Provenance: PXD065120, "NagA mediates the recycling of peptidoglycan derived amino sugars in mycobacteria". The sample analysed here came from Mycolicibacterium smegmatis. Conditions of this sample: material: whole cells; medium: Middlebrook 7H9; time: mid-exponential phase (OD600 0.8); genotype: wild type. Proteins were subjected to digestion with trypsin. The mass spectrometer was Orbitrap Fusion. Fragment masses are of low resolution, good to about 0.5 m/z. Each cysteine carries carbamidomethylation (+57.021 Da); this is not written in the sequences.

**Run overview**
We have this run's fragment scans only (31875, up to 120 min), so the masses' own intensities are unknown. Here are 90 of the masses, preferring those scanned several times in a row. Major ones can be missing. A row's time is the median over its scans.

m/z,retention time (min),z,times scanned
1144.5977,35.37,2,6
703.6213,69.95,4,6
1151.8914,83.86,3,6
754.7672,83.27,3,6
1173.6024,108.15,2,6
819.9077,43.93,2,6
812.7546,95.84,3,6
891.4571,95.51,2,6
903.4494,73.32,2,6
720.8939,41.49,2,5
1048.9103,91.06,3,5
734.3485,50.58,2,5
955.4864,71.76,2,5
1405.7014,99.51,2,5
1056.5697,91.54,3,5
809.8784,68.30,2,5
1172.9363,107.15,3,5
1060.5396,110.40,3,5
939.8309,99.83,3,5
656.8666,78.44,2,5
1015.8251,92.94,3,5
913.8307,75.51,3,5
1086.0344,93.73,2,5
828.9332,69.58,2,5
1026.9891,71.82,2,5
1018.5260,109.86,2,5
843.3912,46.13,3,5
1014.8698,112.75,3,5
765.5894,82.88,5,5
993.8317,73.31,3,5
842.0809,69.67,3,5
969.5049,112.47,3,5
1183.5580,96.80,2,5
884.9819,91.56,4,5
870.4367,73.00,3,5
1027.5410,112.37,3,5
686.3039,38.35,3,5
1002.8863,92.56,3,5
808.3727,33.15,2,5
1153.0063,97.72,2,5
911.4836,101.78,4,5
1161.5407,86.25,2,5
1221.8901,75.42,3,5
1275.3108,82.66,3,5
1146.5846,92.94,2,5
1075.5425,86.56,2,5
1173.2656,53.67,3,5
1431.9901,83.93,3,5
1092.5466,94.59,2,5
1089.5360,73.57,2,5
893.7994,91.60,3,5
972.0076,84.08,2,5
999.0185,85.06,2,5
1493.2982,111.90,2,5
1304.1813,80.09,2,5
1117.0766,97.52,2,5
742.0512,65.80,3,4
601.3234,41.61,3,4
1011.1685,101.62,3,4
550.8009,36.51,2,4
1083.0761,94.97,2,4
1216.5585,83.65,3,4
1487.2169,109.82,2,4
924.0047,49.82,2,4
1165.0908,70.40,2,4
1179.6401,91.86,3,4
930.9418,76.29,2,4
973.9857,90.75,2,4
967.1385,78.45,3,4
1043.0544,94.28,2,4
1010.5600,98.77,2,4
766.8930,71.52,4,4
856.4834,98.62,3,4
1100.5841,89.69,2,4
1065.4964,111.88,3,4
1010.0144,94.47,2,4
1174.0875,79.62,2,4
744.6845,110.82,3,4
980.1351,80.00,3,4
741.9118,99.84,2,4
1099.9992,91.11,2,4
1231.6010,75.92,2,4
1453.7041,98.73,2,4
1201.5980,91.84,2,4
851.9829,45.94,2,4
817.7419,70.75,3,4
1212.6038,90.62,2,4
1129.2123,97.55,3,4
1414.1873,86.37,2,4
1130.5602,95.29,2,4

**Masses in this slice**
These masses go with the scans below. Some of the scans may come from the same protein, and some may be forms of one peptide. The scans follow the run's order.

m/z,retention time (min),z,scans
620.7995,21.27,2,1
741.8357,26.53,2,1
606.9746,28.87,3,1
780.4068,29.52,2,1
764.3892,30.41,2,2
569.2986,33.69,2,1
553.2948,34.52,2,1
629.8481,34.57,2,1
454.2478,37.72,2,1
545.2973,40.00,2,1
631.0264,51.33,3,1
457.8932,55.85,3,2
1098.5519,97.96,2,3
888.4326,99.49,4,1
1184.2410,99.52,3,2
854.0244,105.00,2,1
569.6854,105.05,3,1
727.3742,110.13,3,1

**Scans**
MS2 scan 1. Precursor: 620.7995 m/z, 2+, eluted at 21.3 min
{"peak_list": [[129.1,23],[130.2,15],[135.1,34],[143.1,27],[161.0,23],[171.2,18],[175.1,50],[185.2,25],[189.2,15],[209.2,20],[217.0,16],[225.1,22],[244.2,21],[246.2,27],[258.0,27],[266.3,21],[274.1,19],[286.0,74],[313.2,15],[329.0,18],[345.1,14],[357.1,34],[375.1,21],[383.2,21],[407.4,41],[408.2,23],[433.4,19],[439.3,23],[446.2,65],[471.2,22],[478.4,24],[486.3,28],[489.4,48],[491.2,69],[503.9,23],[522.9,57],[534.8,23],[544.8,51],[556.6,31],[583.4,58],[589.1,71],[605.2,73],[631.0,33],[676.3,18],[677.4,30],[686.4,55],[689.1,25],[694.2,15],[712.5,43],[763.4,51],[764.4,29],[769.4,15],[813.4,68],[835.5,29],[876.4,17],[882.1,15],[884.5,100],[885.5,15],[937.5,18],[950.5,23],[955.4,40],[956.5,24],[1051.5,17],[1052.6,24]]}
Fragment ions: y1 +R = 175.1 | y2 +A = 246.2 | y3 +E = 375.1 | y4 +A = 446.2 | y5 +H = 583.4 | y6 +E = 712.5 | y7 +T = 813.4 | y7++ = 407.4 | y8 +A = 884.5 | y9 +A = 955.4 | y9++ = 478.4 | y10++ +L = 534.8 | b3 +GDL = 286.0 | b4 +A = 357.1 | y9-H2O = 937.5 | y10-NH3 = 1051.5 | y8 M+1 = 885.5 | y9 M+1 = 956.5
Top hit: GDLAATEHAEAR 99%

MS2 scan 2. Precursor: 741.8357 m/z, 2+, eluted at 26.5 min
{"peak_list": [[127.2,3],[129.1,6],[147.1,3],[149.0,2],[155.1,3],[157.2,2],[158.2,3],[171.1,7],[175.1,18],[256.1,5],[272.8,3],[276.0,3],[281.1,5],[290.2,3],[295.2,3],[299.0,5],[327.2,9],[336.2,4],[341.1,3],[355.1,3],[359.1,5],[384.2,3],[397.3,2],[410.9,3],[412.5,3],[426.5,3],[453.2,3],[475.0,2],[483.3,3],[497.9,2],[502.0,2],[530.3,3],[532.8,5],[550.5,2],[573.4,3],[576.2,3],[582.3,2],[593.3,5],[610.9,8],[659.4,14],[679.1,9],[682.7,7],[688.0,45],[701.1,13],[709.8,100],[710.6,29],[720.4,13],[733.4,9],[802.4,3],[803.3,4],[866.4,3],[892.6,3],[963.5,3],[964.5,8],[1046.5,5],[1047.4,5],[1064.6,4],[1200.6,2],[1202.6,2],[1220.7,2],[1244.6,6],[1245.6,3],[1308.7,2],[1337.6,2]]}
Fragment ions: y1 +R = 175.1 | y2 +D = 290.2 | y4 +FR = 593.3 | b3 +TPG = 256.1 | b4 +V = 355.1 | b12 = 1308.7 | y4-NH3 = 576.2 | y8-H2O = 963.5 | y8-NH3 = 964.5 | a2 = 171.1 | a4 = 327.2
Top hit: TPGVM[Oxidation]GSDEFRDR 90%

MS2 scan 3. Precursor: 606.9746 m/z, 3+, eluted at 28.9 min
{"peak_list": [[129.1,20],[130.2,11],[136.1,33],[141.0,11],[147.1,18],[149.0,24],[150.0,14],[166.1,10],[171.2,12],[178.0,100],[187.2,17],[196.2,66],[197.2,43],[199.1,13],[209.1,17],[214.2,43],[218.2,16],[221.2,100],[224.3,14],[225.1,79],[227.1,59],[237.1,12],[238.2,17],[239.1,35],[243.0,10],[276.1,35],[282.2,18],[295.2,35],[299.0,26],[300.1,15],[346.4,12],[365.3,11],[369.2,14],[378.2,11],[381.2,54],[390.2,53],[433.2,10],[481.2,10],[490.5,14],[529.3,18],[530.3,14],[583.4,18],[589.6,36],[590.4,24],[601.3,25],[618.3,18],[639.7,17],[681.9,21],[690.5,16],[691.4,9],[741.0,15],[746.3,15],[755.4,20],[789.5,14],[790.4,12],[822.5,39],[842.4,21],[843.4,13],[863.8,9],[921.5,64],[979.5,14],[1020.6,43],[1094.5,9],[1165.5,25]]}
Fragment ions: y5 = 618.3 | y6 +H = 755.4 | y6++ = 378.2 | y7 +S = 842.4 | y8 +H = 979.5 | y8++ = 490.5 | y9 +D = 1094.5 | y10 +A = 1165.5 | y10++ = 583.4 | y11++ +I = 639.7 | y12++ +T = 690.5 | y13++ +T = 741.0 | y14++ +P = 789.5 | b2-NH3 = 225.1 | a2 = 214.2 | y7 M+1 = 843.4
Top hit: QLPTTIADHSHSEINR 99%

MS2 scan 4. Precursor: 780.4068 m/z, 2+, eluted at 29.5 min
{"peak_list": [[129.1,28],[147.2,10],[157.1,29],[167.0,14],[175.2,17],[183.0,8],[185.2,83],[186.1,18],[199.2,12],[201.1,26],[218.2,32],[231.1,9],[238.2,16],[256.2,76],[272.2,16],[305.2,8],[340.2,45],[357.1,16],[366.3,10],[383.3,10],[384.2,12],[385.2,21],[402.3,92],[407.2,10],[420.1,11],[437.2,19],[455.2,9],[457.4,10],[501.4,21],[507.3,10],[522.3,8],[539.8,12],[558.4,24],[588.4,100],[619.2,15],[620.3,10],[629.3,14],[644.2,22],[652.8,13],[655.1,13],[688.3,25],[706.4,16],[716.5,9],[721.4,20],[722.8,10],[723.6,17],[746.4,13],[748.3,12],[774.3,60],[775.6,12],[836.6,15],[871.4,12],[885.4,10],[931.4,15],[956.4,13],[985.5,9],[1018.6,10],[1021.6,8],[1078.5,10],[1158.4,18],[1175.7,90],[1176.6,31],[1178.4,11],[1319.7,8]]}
Fragment ions: y1 +K = 147.2 | y2 +A = 218.2 | y3 +S = 305.2 | y4 +P = 402.3 | y5 +V = 501.4 | y6 +G = 558.4 | y7 +Y = 721.4 | y10 +GKD = 1021.6 | y11 +G = 1078.5 | y11++ = 539.8 | y12 +P = 1175.7 | y12++ = 588.4 | y13++ +E = 652.8 | y14++ +A = 688.3 | b2 +LA = 185.2 | b3 +A = 256.2 | b4 +E = 385.2 | y1-H2O = 129.1 | y2-NH3 = 201.1 | y4-H2O = 384.2 | b3-H2O = 238.2 | b6-NH3 = 522.3 | b8-H2O = 706.4 | b10-NH3 = 985.5 | a2 = 157.1 | a4 = 357.1 | y12 M+1 = 1176.6
Top hit: LAAEPGGKDYGVPSAK 99%

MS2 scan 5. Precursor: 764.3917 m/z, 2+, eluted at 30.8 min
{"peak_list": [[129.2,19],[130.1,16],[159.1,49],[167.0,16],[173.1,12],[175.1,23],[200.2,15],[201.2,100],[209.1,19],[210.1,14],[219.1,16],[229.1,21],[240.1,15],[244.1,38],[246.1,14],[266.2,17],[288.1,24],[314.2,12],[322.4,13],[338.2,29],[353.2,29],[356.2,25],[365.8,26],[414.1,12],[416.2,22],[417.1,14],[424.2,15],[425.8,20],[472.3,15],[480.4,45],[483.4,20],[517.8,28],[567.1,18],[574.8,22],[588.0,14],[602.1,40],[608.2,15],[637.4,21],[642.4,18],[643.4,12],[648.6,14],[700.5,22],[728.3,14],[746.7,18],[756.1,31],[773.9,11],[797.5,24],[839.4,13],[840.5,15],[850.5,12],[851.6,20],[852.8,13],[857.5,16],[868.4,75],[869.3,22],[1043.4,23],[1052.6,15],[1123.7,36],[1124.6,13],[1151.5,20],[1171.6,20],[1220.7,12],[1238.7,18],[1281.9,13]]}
Fragment ions: y2 +EA = 219.1 | y15++ = 700.5 | b8 = 797.5 | b9 +A = 868.4 | b11 +PS = 1052.6 | b12 +V = 1151.5 | b13 +S = 1238.7 | y2-H2O = 201.2 | b9-H2O = 850.5 | b13-H2O = 1220.7 | a2 = 200.2 | b9 M+1 = 869.3
Top hit: QVARPSASAPSVSAEA 99%

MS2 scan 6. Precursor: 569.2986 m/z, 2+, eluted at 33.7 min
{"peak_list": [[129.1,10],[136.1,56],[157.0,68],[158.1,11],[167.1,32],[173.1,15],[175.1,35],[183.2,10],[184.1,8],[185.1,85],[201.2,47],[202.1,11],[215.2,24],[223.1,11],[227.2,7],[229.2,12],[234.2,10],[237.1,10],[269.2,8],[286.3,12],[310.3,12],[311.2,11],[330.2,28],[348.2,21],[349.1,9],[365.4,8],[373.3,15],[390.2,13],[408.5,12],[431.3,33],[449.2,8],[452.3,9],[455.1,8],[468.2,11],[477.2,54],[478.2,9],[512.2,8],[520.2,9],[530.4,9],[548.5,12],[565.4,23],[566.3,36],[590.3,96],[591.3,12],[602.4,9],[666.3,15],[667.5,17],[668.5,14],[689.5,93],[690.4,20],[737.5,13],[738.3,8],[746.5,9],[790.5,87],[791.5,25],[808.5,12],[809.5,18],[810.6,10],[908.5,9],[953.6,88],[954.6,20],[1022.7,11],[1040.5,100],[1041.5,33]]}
Fragment ions: y1 +R = 175.1 | y3 +SQ = 390.2 | y4 +S = 477.2 | y5 +L = 590.3 | y6 +V = 689.5 | y7 +T = 790.5 | y8 +Y = 953.6 | y9 +S = 1040.5 | b2 +PS = 185.1 | b3 +Y = 348.2 | b4 +T = 449.2 | b2-H2O = 167.1 | b3-H2O = 330.2 | b4-H2O = 431.3 | b5-H2O = 530.4 | a2 or y1-H2O = 157.0 | immonium Y = 136.1 | y4 M+1 = 478.2 | y5 M+1 = 591.3 | y6 M+1 = 690.4 | y7 M+1 = 791.5 | y8 M+1 = 954.6 | y9 M+1 = 1041.5
Top hit: PSYTVLSSQR 99%

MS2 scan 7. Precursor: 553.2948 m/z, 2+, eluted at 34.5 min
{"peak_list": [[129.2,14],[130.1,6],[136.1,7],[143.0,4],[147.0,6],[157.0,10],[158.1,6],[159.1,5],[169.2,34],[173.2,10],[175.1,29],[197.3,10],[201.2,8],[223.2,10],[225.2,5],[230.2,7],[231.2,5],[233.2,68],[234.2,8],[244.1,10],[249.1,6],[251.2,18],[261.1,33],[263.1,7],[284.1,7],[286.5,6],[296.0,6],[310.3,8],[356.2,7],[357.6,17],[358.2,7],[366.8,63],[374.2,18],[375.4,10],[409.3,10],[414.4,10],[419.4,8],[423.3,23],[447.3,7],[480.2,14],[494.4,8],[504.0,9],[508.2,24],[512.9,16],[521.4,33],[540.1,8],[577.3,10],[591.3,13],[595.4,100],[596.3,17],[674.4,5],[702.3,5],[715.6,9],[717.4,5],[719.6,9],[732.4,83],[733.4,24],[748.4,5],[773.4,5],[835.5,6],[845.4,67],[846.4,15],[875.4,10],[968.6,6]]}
Fragment ions: y1 +R = 175.1 | y3 +SF = 409.3 | y4 +V = 508.2 | y5 +S = 595.4 | y6 +H = 732.4 | y6++ = 366.8 | y7 +L = 845.4 | y7++ = 423.3 | b2 +M[Oxidation]I = 261.1 | b3 +L = 374.2 | y1-H2O = 157.0 | y5-H2O = 577.3 | y7-H2O++ = 414.4 | b2-NH3 = 244.1 | b3-H2O = 356.2 | a2 = 233.2 | y5 M+1 = 596.3 | y6 M+1 = 733.4 | y7 M+1 = 846.4
Top hit: M[Oxidation]ILHSVSFR 99%

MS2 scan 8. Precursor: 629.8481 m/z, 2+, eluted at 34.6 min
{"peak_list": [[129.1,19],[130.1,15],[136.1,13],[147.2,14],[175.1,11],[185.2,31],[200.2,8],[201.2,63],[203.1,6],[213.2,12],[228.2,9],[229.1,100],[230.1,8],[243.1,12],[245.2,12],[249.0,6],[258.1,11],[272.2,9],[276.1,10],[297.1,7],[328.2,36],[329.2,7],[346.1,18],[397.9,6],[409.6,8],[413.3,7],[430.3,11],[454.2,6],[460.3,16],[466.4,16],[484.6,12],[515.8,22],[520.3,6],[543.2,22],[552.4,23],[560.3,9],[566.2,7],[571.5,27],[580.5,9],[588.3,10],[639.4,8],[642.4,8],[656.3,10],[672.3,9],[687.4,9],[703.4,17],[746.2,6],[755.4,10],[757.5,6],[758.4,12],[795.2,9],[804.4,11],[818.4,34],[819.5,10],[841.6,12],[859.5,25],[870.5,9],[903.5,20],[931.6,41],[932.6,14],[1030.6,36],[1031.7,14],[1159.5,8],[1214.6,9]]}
Fragment ions: y1 +K = 147.2 | y2 +E = 276.1 | y4 +AL = 460.3 | y5 +K = 588.3 | y6 +D = 703.4 | y7 +D = 818.4 | y8 +L = 931.6 | y8++ = 466.4 | y9 +V = 1030.6 | y9++ = 515.8 | y10 +E = 1159.5 | y10++ = 580.5 | b2 +VE = 229.1 | b3 +V = 328.2 | b8 = 870.5 | y1-H2O = 129.1 | a2 = 201.2 | a4 = 413.3 | y10-H2O++ or y5-NH3 = 571.5 | y7 M+1 = 819.5 | y8 M+1 = 932.6 | y9 M+1 = 1031.7
Top hit: VEVLDDKALEK 99%

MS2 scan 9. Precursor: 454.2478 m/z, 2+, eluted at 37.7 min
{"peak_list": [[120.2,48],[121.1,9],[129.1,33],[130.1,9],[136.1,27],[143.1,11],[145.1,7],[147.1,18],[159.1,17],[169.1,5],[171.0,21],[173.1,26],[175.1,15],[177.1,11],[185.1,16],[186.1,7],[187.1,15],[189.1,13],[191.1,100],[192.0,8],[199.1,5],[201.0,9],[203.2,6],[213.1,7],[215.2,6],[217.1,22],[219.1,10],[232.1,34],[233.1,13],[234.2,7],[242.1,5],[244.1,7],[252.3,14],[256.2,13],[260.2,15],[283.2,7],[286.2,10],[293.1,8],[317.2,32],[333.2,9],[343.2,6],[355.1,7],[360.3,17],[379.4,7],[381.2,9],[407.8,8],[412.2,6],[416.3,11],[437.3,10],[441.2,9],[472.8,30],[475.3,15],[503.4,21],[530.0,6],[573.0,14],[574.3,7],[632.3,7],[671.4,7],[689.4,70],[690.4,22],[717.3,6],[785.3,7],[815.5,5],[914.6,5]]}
Fragment ions: y1 +K = 147.1 | y2 +L = 260.2 | y3 +G = 317.2 | y4 +V = 416.3 | y5 +S = 503.4 | y5++ = 252.3 | y6 +E = 632.3 | y7 +G = 689.4 | b2 +AF = 219.1 | y1-H2O = 129.1 | y2-H2O = 242.1 | y7-H2O = 671.4 | b6-NH3 = 574.3 | a2 = 191.1 | immonium F = 120.2 | y7 M+1 = 690.4
Top hit: AFGESVGLK 99%

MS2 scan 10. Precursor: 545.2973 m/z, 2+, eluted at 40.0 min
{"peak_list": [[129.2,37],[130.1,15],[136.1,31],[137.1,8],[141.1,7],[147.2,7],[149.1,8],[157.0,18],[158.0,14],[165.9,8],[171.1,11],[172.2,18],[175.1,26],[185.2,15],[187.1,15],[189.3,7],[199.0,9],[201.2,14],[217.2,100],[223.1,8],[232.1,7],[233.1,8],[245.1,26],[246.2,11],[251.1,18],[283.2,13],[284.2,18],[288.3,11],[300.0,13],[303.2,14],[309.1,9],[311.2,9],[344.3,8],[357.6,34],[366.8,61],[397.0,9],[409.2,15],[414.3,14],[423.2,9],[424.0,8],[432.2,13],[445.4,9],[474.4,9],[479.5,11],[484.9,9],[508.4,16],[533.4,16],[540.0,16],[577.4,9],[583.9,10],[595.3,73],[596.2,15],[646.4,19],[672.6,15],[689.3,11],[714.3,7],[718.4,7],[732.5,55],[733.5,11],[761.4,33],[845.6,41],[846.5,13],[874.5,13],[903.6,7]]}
Relative to scan 7, this peptide measures about 16.00 Da lighter. Recurring here: scan 7's y1, y3, y4, y5, y6, y6++ and y7. Shifted by that mass: that scan's b2 to 245.1.
Fragment ions: y1 +R = 175.1 | y3 +SF = 409.2 | y4 +V = 508.4 | y5 +S = 595.3 | y6 +H = 732.5 | y6++ = 366.8 | y7 +L = 845.6 | b2 +MI = 245.1 | y1-H2O = 157.0 | y6-H2O = 714.3 | a2 = 217.2 | y5 M+1 = 596.2 | y6 M+1 = 733.5 | y7 M+1 = 846.5
Top hit: MILHSVSFR 99%

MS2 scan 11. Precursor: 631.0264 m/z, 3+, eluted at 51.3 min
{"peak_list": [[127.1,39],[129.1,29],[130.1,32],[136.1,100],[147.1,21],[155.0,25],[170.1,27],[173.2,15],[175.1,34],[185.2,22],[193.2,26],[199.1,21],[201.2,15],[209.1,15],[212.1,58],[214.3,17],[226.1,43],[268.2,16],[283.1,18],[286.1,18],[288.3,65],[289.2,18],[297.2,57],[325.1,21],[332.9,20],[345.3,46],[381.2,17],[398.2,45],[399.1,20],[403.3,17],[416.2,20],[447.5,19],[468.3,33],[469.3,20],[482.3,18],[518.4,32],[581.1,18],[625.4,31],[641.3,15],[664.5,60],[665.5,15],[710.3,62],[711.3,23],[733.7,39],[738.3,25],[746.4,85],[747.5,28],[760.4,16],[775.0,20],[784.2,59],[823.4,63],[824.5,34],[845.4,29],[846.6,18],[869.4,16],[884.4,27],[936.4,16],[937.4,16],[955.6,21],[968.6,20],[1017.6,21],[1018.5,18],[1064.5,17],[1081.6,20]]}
Fragment ions: y1 +K = 147.1 | y3 +PT = 345.3 | y3++ = 173.2 | y4 +A = 416.2 | y7 +DTK = 760.4 | y9 +AH = 968.6 | y10 +L = 1081.6 | y12++ +TV = 641.3 | y14++ +AI = 733.7 | y15++ +T = 784.2 | y17++ +GL = 869.4 | b2 +GP = 155.0 | b3 +G = 212.1 | b4 +L = 325.1 | b15++ = 738.3 | y1-H2O = 129.1 | a2 = 127.1 | prec-H2O+++ = 625.4
Top hit: GPGLTAITVLAHDTKAPTK 99%

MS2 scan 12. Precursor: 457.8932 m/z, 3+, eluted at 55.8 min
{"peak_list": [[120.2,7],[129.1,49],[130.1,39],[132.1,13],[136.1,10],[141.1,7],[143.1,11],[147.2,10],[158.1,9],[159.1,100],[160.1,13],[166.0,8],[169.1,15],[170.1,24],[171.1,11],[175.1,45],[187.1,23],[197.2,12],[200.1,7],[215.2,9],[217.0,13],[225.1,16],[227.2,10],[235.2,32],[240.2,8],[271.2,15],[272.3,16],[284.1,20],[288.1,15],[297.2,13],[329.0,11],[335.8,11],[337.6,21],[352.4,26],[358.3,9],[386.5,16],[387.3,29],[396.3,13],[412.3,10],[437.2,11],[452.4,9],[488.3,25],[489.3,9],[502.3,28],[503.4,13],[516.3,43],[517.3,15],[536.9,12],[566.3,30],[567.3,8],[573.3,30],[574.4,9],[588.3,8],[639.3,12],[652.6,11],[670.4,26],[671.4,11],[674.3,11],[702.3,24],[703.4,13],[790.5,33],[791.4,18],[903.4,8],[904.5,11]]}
Fragment ions: y1 +R = 175.1 | y2 +I = 288.1 | y3 +V = 387.3 | y4 +D = 502.3 | y5 +A = 573.3 | y6 +P = 670.4 | y6++ = 335.8 | b2 +DR = 272.3 | b4 +DE = 516.3 | b5 +W = 702.3 | y1-NH3 = 158.1 | immonium W = 159.1 | b4 M+1 = 517.3 | y5 M+1 = 574.4 | y6 M+1 = 671.4 | b5 M+1 = 703.4
Top hit: DRDEWPADVIR 99%

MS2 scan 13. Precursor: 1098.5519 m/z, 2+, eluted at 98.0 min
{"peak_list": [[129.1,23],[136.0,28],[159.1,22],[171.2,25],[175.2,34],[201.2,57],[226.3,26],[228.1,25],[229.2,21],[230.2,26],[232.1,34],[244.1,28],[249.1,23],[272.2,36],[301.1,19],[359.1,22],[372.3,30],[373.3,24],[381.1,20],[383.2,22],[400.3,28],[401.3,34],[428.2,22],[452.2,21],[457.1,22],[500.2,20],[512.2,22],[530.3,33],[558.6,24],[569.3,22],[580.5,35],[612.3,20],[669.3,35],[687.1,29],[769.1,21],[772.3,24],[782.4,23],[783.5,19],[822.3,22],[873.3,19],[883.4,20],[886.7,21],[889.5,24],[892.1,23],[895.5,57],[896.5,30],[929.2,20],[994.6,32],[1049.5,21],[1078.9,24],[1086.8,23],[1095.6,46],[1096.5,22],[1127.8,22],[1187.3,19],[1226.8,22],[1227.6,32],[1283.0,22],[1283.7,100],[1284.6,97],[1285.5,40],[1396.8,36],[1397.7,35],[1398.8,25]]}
Fragment ions: y1 +R = 175.2 | y2 +G = 232.1 | y4 +GY = 452.2 | y5 +Q = 580.5 | y8 +SEV = 895.5 | y9 +V = 994.6 | y10 +T = 1095.6 | y11 +M = 1226.8 | y12 +G = 1283.7 | y13 +L = 1396.8 | b2 +TG = 159.1 | b3 +L = 272.2 | b4 +E = 401.3 | b4-H2O = 383.2 | b5-NH3 = 512.2 | b6-H2O = 612.3 | b7-H2O = 669.3 | b8-H2O = 782.4 | a3 = 244.1 | immonium Y = 136.0 | y8 M+1 = 896.5 | y10 M+1 = 1096.5 | y12 M+1 = 1284.6 | y13 M+1 = 1397.7
Top hit: TGLEQTGILGMTVSEVQGYGR 99%

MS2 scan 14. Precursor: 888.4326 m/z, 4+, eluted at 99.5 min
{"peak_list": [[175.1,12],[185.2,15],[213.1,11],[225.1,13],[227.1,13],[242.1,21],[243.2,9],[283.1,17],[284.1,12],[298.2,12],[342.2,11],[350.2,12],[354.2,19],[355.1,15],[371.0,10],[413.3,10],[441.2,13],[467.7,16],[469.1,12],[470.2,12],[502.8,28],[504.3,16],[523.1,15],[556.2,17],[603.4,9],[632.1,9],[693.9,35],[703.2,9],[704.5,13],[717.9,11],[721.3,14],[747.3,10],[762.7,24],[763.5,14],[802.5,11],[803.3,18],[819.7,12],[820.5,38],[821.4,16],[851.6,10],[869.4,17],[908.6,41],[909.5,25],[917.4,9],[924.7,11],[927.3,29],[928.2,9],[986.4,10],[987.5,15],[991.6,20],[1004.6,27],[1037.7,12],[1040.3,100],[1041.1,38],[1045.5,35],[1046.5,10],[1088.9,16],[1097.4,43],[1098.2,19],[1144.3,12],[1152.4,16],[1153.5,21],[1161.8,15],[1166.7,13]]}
Fragment ions: y1 +R = 175.1 | y4 +ELS = 504.3 | y5 +V = 603.4 | y8 +PAH = 908.6 | y9 +H = 1045.5 | y16++ = 927.3 | y17++ +E = 991.6 | y18++ +P = 1040.3 | y18+++ = 693.9 | b7 = 721.3 | b8 +V = 820.5 | b10 +IA = 1004.6 | b3-H2O = 283.1 | b4-H2O = 354.2 | b5-NH3 = 470.2 | b8-NH3 = 803.3 | b10-NH3 = 987.5 | y19++ or b30+++ = 1097.4 | b8 M+1 = 821.4 | y8 M+1 = 909.5 | y9 M+1 = 1046.5
Top hit: EGNADYAVIALLQNPEDVDTYVDHPAHVELSR 99%

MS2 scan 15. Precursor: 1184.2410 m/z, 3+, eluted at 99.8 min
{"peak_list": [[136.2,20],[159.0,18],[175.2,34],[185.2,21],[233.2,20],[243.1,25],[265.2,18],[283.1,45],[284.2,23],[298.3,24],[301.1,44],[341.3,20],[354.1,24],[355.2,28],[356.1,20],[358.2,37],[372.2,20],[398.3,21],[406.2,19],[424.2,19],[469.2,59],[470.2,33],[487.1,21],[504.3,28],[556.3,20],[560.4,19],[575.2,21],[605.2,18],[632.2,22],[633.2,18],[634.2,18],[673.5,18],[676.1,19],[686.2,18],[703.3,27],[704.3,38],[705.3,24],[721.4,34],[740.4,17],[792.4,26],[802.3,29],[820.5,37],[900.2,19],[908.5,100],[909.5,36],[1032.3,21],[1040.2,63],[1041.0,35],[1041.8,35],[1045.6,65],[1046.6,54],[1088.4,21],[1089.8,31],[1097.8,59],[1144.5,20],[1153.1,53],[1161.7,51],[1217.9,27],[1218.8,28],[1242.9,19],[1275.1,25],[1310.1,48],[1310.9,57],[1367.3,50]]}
Same neutral mass as scan 14, at another charge and at about the same time. The peaks in common include that scan's b7, b8, y1, y4, y8, y9 and y18++.
Fragment ions: y1 +R = 175.2 | y4 +ELS = 504.3 | y6 +HV = 740.4 | y8 +PA = 908.5 | y9 +H = 1045.6 | y18++ = 1040.2 | y21++ +LQN = 1217.9 | y23++ +AL = 1310.1 | b3 +EGN = 301.1 | b4 +A = 372.2 | b5 +D = 487.1 | b7 +YA = 721.4 | b8 +V = 820.5 | b3-H2O = 283.1 | b4-H2O = 354.1 | b4-NH3 = 355.2 | b5-H2O = 469.2 | b6-H2O = 632.2 | b7-H2O = 703.3 | b7-NH3 = 704.3 | b8-H2O = 802.3 | a2 = 159.0 | a8 = 792.4 | immonium Y = 136.2 | y8 M+1 = 909.5 | y9 M+1 = 1046.6
Top hit: EGNADYAVIALLQNPEDVDTYVDHPAHVELSR 90%

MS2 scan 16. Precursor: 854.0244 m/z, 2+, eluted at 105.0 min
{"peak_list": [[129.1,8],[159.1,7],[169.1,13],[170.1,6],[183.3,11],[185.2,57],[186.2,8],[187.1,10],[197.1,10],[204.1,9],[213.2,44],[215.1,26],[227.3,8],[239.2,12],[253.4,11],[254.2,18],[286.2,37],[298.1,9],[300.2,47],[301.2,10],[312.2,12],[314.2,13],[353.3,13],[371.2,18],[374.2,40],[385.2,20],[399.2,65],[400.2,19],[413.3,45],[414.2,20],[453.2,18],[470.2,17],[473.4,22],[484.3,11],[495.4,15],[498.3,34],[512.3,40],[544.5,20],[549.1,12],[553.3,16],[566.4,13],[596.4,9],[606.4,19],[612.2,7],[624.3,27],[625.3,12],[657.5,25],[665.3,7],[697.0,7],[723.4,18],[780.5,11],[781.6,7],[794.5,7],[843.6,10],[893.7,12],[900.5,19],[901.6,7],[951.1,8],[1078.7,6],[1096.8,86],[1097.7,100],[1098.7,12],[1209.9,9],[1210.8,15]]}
Fragment ions: y2 +GK = 204.1 | y4 +GL = 374.2 | y5 +V = 473.4 | y6 +A = 544.5 | y7 +L = 657.5 | y9 +SV = 843.6 | y10 +G = 900.5 | y12 +PV = 1096.8 | y12++ = 549.1 | y13 +L = 1209.9 | b2 +LV = 213.2 | b3 +V = 312.2 | b5 +DA = 498.3 | y1-H2O = 129.1 | y2-NH3 = 187.1 | y12-H2O = 1078.7 | a2 = 185.2 | a4 = 399.2 | y10 M+1 = 901.6
Top hit: LVVDALPVGSVLAVGLGK 99%

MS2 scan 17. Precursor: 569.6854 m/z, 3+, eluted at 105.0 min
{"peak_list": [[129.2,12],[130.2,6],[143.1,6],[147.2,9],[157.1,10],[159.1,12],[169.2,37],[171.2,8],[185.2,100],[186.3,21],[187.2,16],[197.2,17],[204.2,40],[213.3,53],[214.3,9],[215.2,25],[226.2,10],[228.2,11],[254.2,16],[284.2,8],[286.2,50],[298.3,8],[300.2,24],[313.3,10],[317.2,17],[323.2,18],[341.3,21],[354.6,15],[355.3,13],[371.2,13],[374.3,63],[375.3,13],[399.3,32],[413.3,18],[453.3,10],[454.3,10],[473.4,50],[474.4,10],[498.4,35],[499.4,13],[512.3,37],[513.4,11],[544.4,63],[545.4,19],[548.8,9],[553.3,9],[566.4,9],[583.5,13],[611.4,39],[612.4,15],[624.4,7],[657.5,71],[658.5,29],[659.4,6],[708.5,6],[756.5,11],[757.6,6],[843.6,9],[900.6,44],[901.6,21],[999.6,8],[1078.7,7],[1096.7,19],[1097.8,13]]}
Same neutral mass as scan 16, at another charge and at about the same time. Shared peaks include scan 16's y4, y5, y6, y7, y9, y10, y12 and y12++.
Fragment ions: y1 +K = 147.2 | y2 +G = 204.2 | y3 +L = 317.2 | y4 +G = 374.3 | y5 +V = 473.4 | y6 +A = 544.4 | y7 +L = 657.5 | y8 +V = 756.5 | y9 +S = 843.6 | y10 +G = 900.6 | y11 +V = 999.6 | y12 +P = 1096.7 | y12++ = 548.8 | b2 +LV = 213.3 | b5 +VDA = 498.4 | b6 +L = 611.4 | b7 +P = 708.5 | y1-H2O = 129.2 | y3-NH3 = 300.2 | y9-H2O++ = 413.3 | y12-H2O = 1078.7 | a2 = 185.2 | a3 = 284.2 | a4 = 399.3 | a6 = 583.5 | y4 M+1 = 375.3 | y5 M+1 = 474.4 | b5 M+1 = 499.4 | y6 M+1 = 545.4 | b6 M+1 = 612.4 | y7 M+1 = 658.5 | y8 M+1 = 757.6 | y10 M+1 = 901.6 | y12 M+1 = 1097.8
Top hit: LVVDALPVGSVLAVGLGK 99%

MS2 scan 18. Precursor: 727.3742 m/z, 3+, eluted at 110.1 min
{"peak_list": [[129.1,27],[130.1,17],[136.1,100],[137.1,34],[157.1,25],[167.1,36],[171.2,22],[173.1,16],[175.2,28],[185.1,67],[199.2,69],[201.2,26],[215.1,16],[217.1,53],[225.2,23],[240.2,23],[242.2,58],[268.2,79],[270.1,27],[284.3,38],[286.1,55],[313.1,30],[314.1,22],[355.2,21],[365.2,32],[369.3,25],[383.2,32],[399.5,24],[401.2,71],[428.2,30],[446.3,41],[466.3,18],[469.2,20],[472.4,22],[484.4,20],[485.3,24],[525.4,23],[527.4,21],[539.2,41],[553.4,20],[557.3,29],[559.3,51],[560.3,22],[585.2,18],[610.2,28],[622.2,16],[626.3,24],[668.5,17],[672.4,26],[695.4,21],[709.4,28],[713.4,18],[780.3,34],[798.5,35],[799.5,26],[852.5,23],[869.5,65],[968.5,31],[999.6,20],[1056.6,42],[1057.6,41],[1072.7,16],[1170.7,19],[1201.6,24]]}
Fragment ions: y2 +TP = 217.1 | y4 +PS = 401.2 | y7 +GPL = 668.5 | y11 = 1056.6 | b2 +EA = 201.2 | b5 +LQD = 557.3 | b8 +AVA = 798.5 | b9 +A = 869.5 | b10 +V = 968.5 | b7-H2O = 709.4 | b9-NH3 = 852.5 | b11-H2O++ = 525.4 | a2 = 173.1
Top hit: EALQDAVAAVVGATTDGPLPSTP 90%

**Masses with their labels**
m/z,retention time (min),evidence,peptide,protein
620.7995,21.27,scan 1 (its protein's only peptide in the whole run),GDLAATEHAEAR,GatB/Yqey (I7GG79) (rests on one peptide)
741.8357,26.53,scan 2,TPGVM[Oxidation]GSDEFRDR,pepA
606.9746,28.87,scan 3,QLPTTIADHSHSEINR,ksgA
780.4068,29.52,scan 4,LAAEPGGKDYGVPSAK,ksgA
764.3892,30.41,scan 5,QVARPSASAPSVSAEA,ksgA
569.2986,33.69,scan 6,PSYTVLSSQR,rmlD
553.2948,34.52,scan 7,M[Oxidation]ILHSVSFR,Stress responsive A/B barrel domain protein (I7FA61)
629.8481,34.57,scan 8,VEVLDDKALEK,pepA
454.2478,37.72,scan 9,AFGESVGLK,pepA
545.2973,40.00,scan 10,MILHSVSFR,Stress responsive A/B barrel domain protein (I7FA61)
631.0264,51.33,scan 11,GPGLTAITVLAHDTKAPTK,pepA
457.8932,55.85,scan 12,DRDEWPADVIR,pepA
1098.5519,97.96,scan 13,TGLEQTGILGMTVSEVQGYGR,Nitrogen regulatory protein P-II (A0QV28)
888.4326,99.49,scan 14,EGNADYAVIALLQNPEDVDTYVDHPAHVELSR,Stress responsive A/B barrel domain protein (I7FA61)
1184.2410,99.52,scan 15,EGNADYAVIALLQNPEDVDTYVDHPAHVELSR,Stress responsive A/B barrel domain protein (I7FA61)
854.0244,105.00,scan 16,LVVDALPVGSVLAVGLGK,pepA
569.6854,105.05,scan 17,LVVDALPVGSVLAVGLGK,pepA
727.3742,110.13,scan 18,EALQDAVAAVVGATTDGPLPSTP,rmlD

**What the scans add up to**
- Scans 2, 8, 9, 11, 12, 16 and 17: 6 peptides of Probable cytosol aminopeptidase (pepA, A0R069). These scans cover residues 86-114, 169-187, 225-244 and 405-417 of its 519 residues.
- Scans 3, 4 and 5: 3 peptides of Ribosomal RNA small subunit methyltransferase A (ksgA, A0R3D9). These scans cover residues 72-87, 148-163 and 282-297 of its 297 residues.
- Scans 6 and 18: 2 peptides of dTDP-4-dehydrorhamnose reductase (rmlD, A0QTF8). These scans cover residues 282-291 and 305-327 of its 327 residues.
- Scans 7, 10, 14 and 15: 2 peptides of Stress responsive A/B barrel domain protein (MSMEI_1964, I7FA61). These scans cover residues 1-9 and 49-80 of its 105 residues.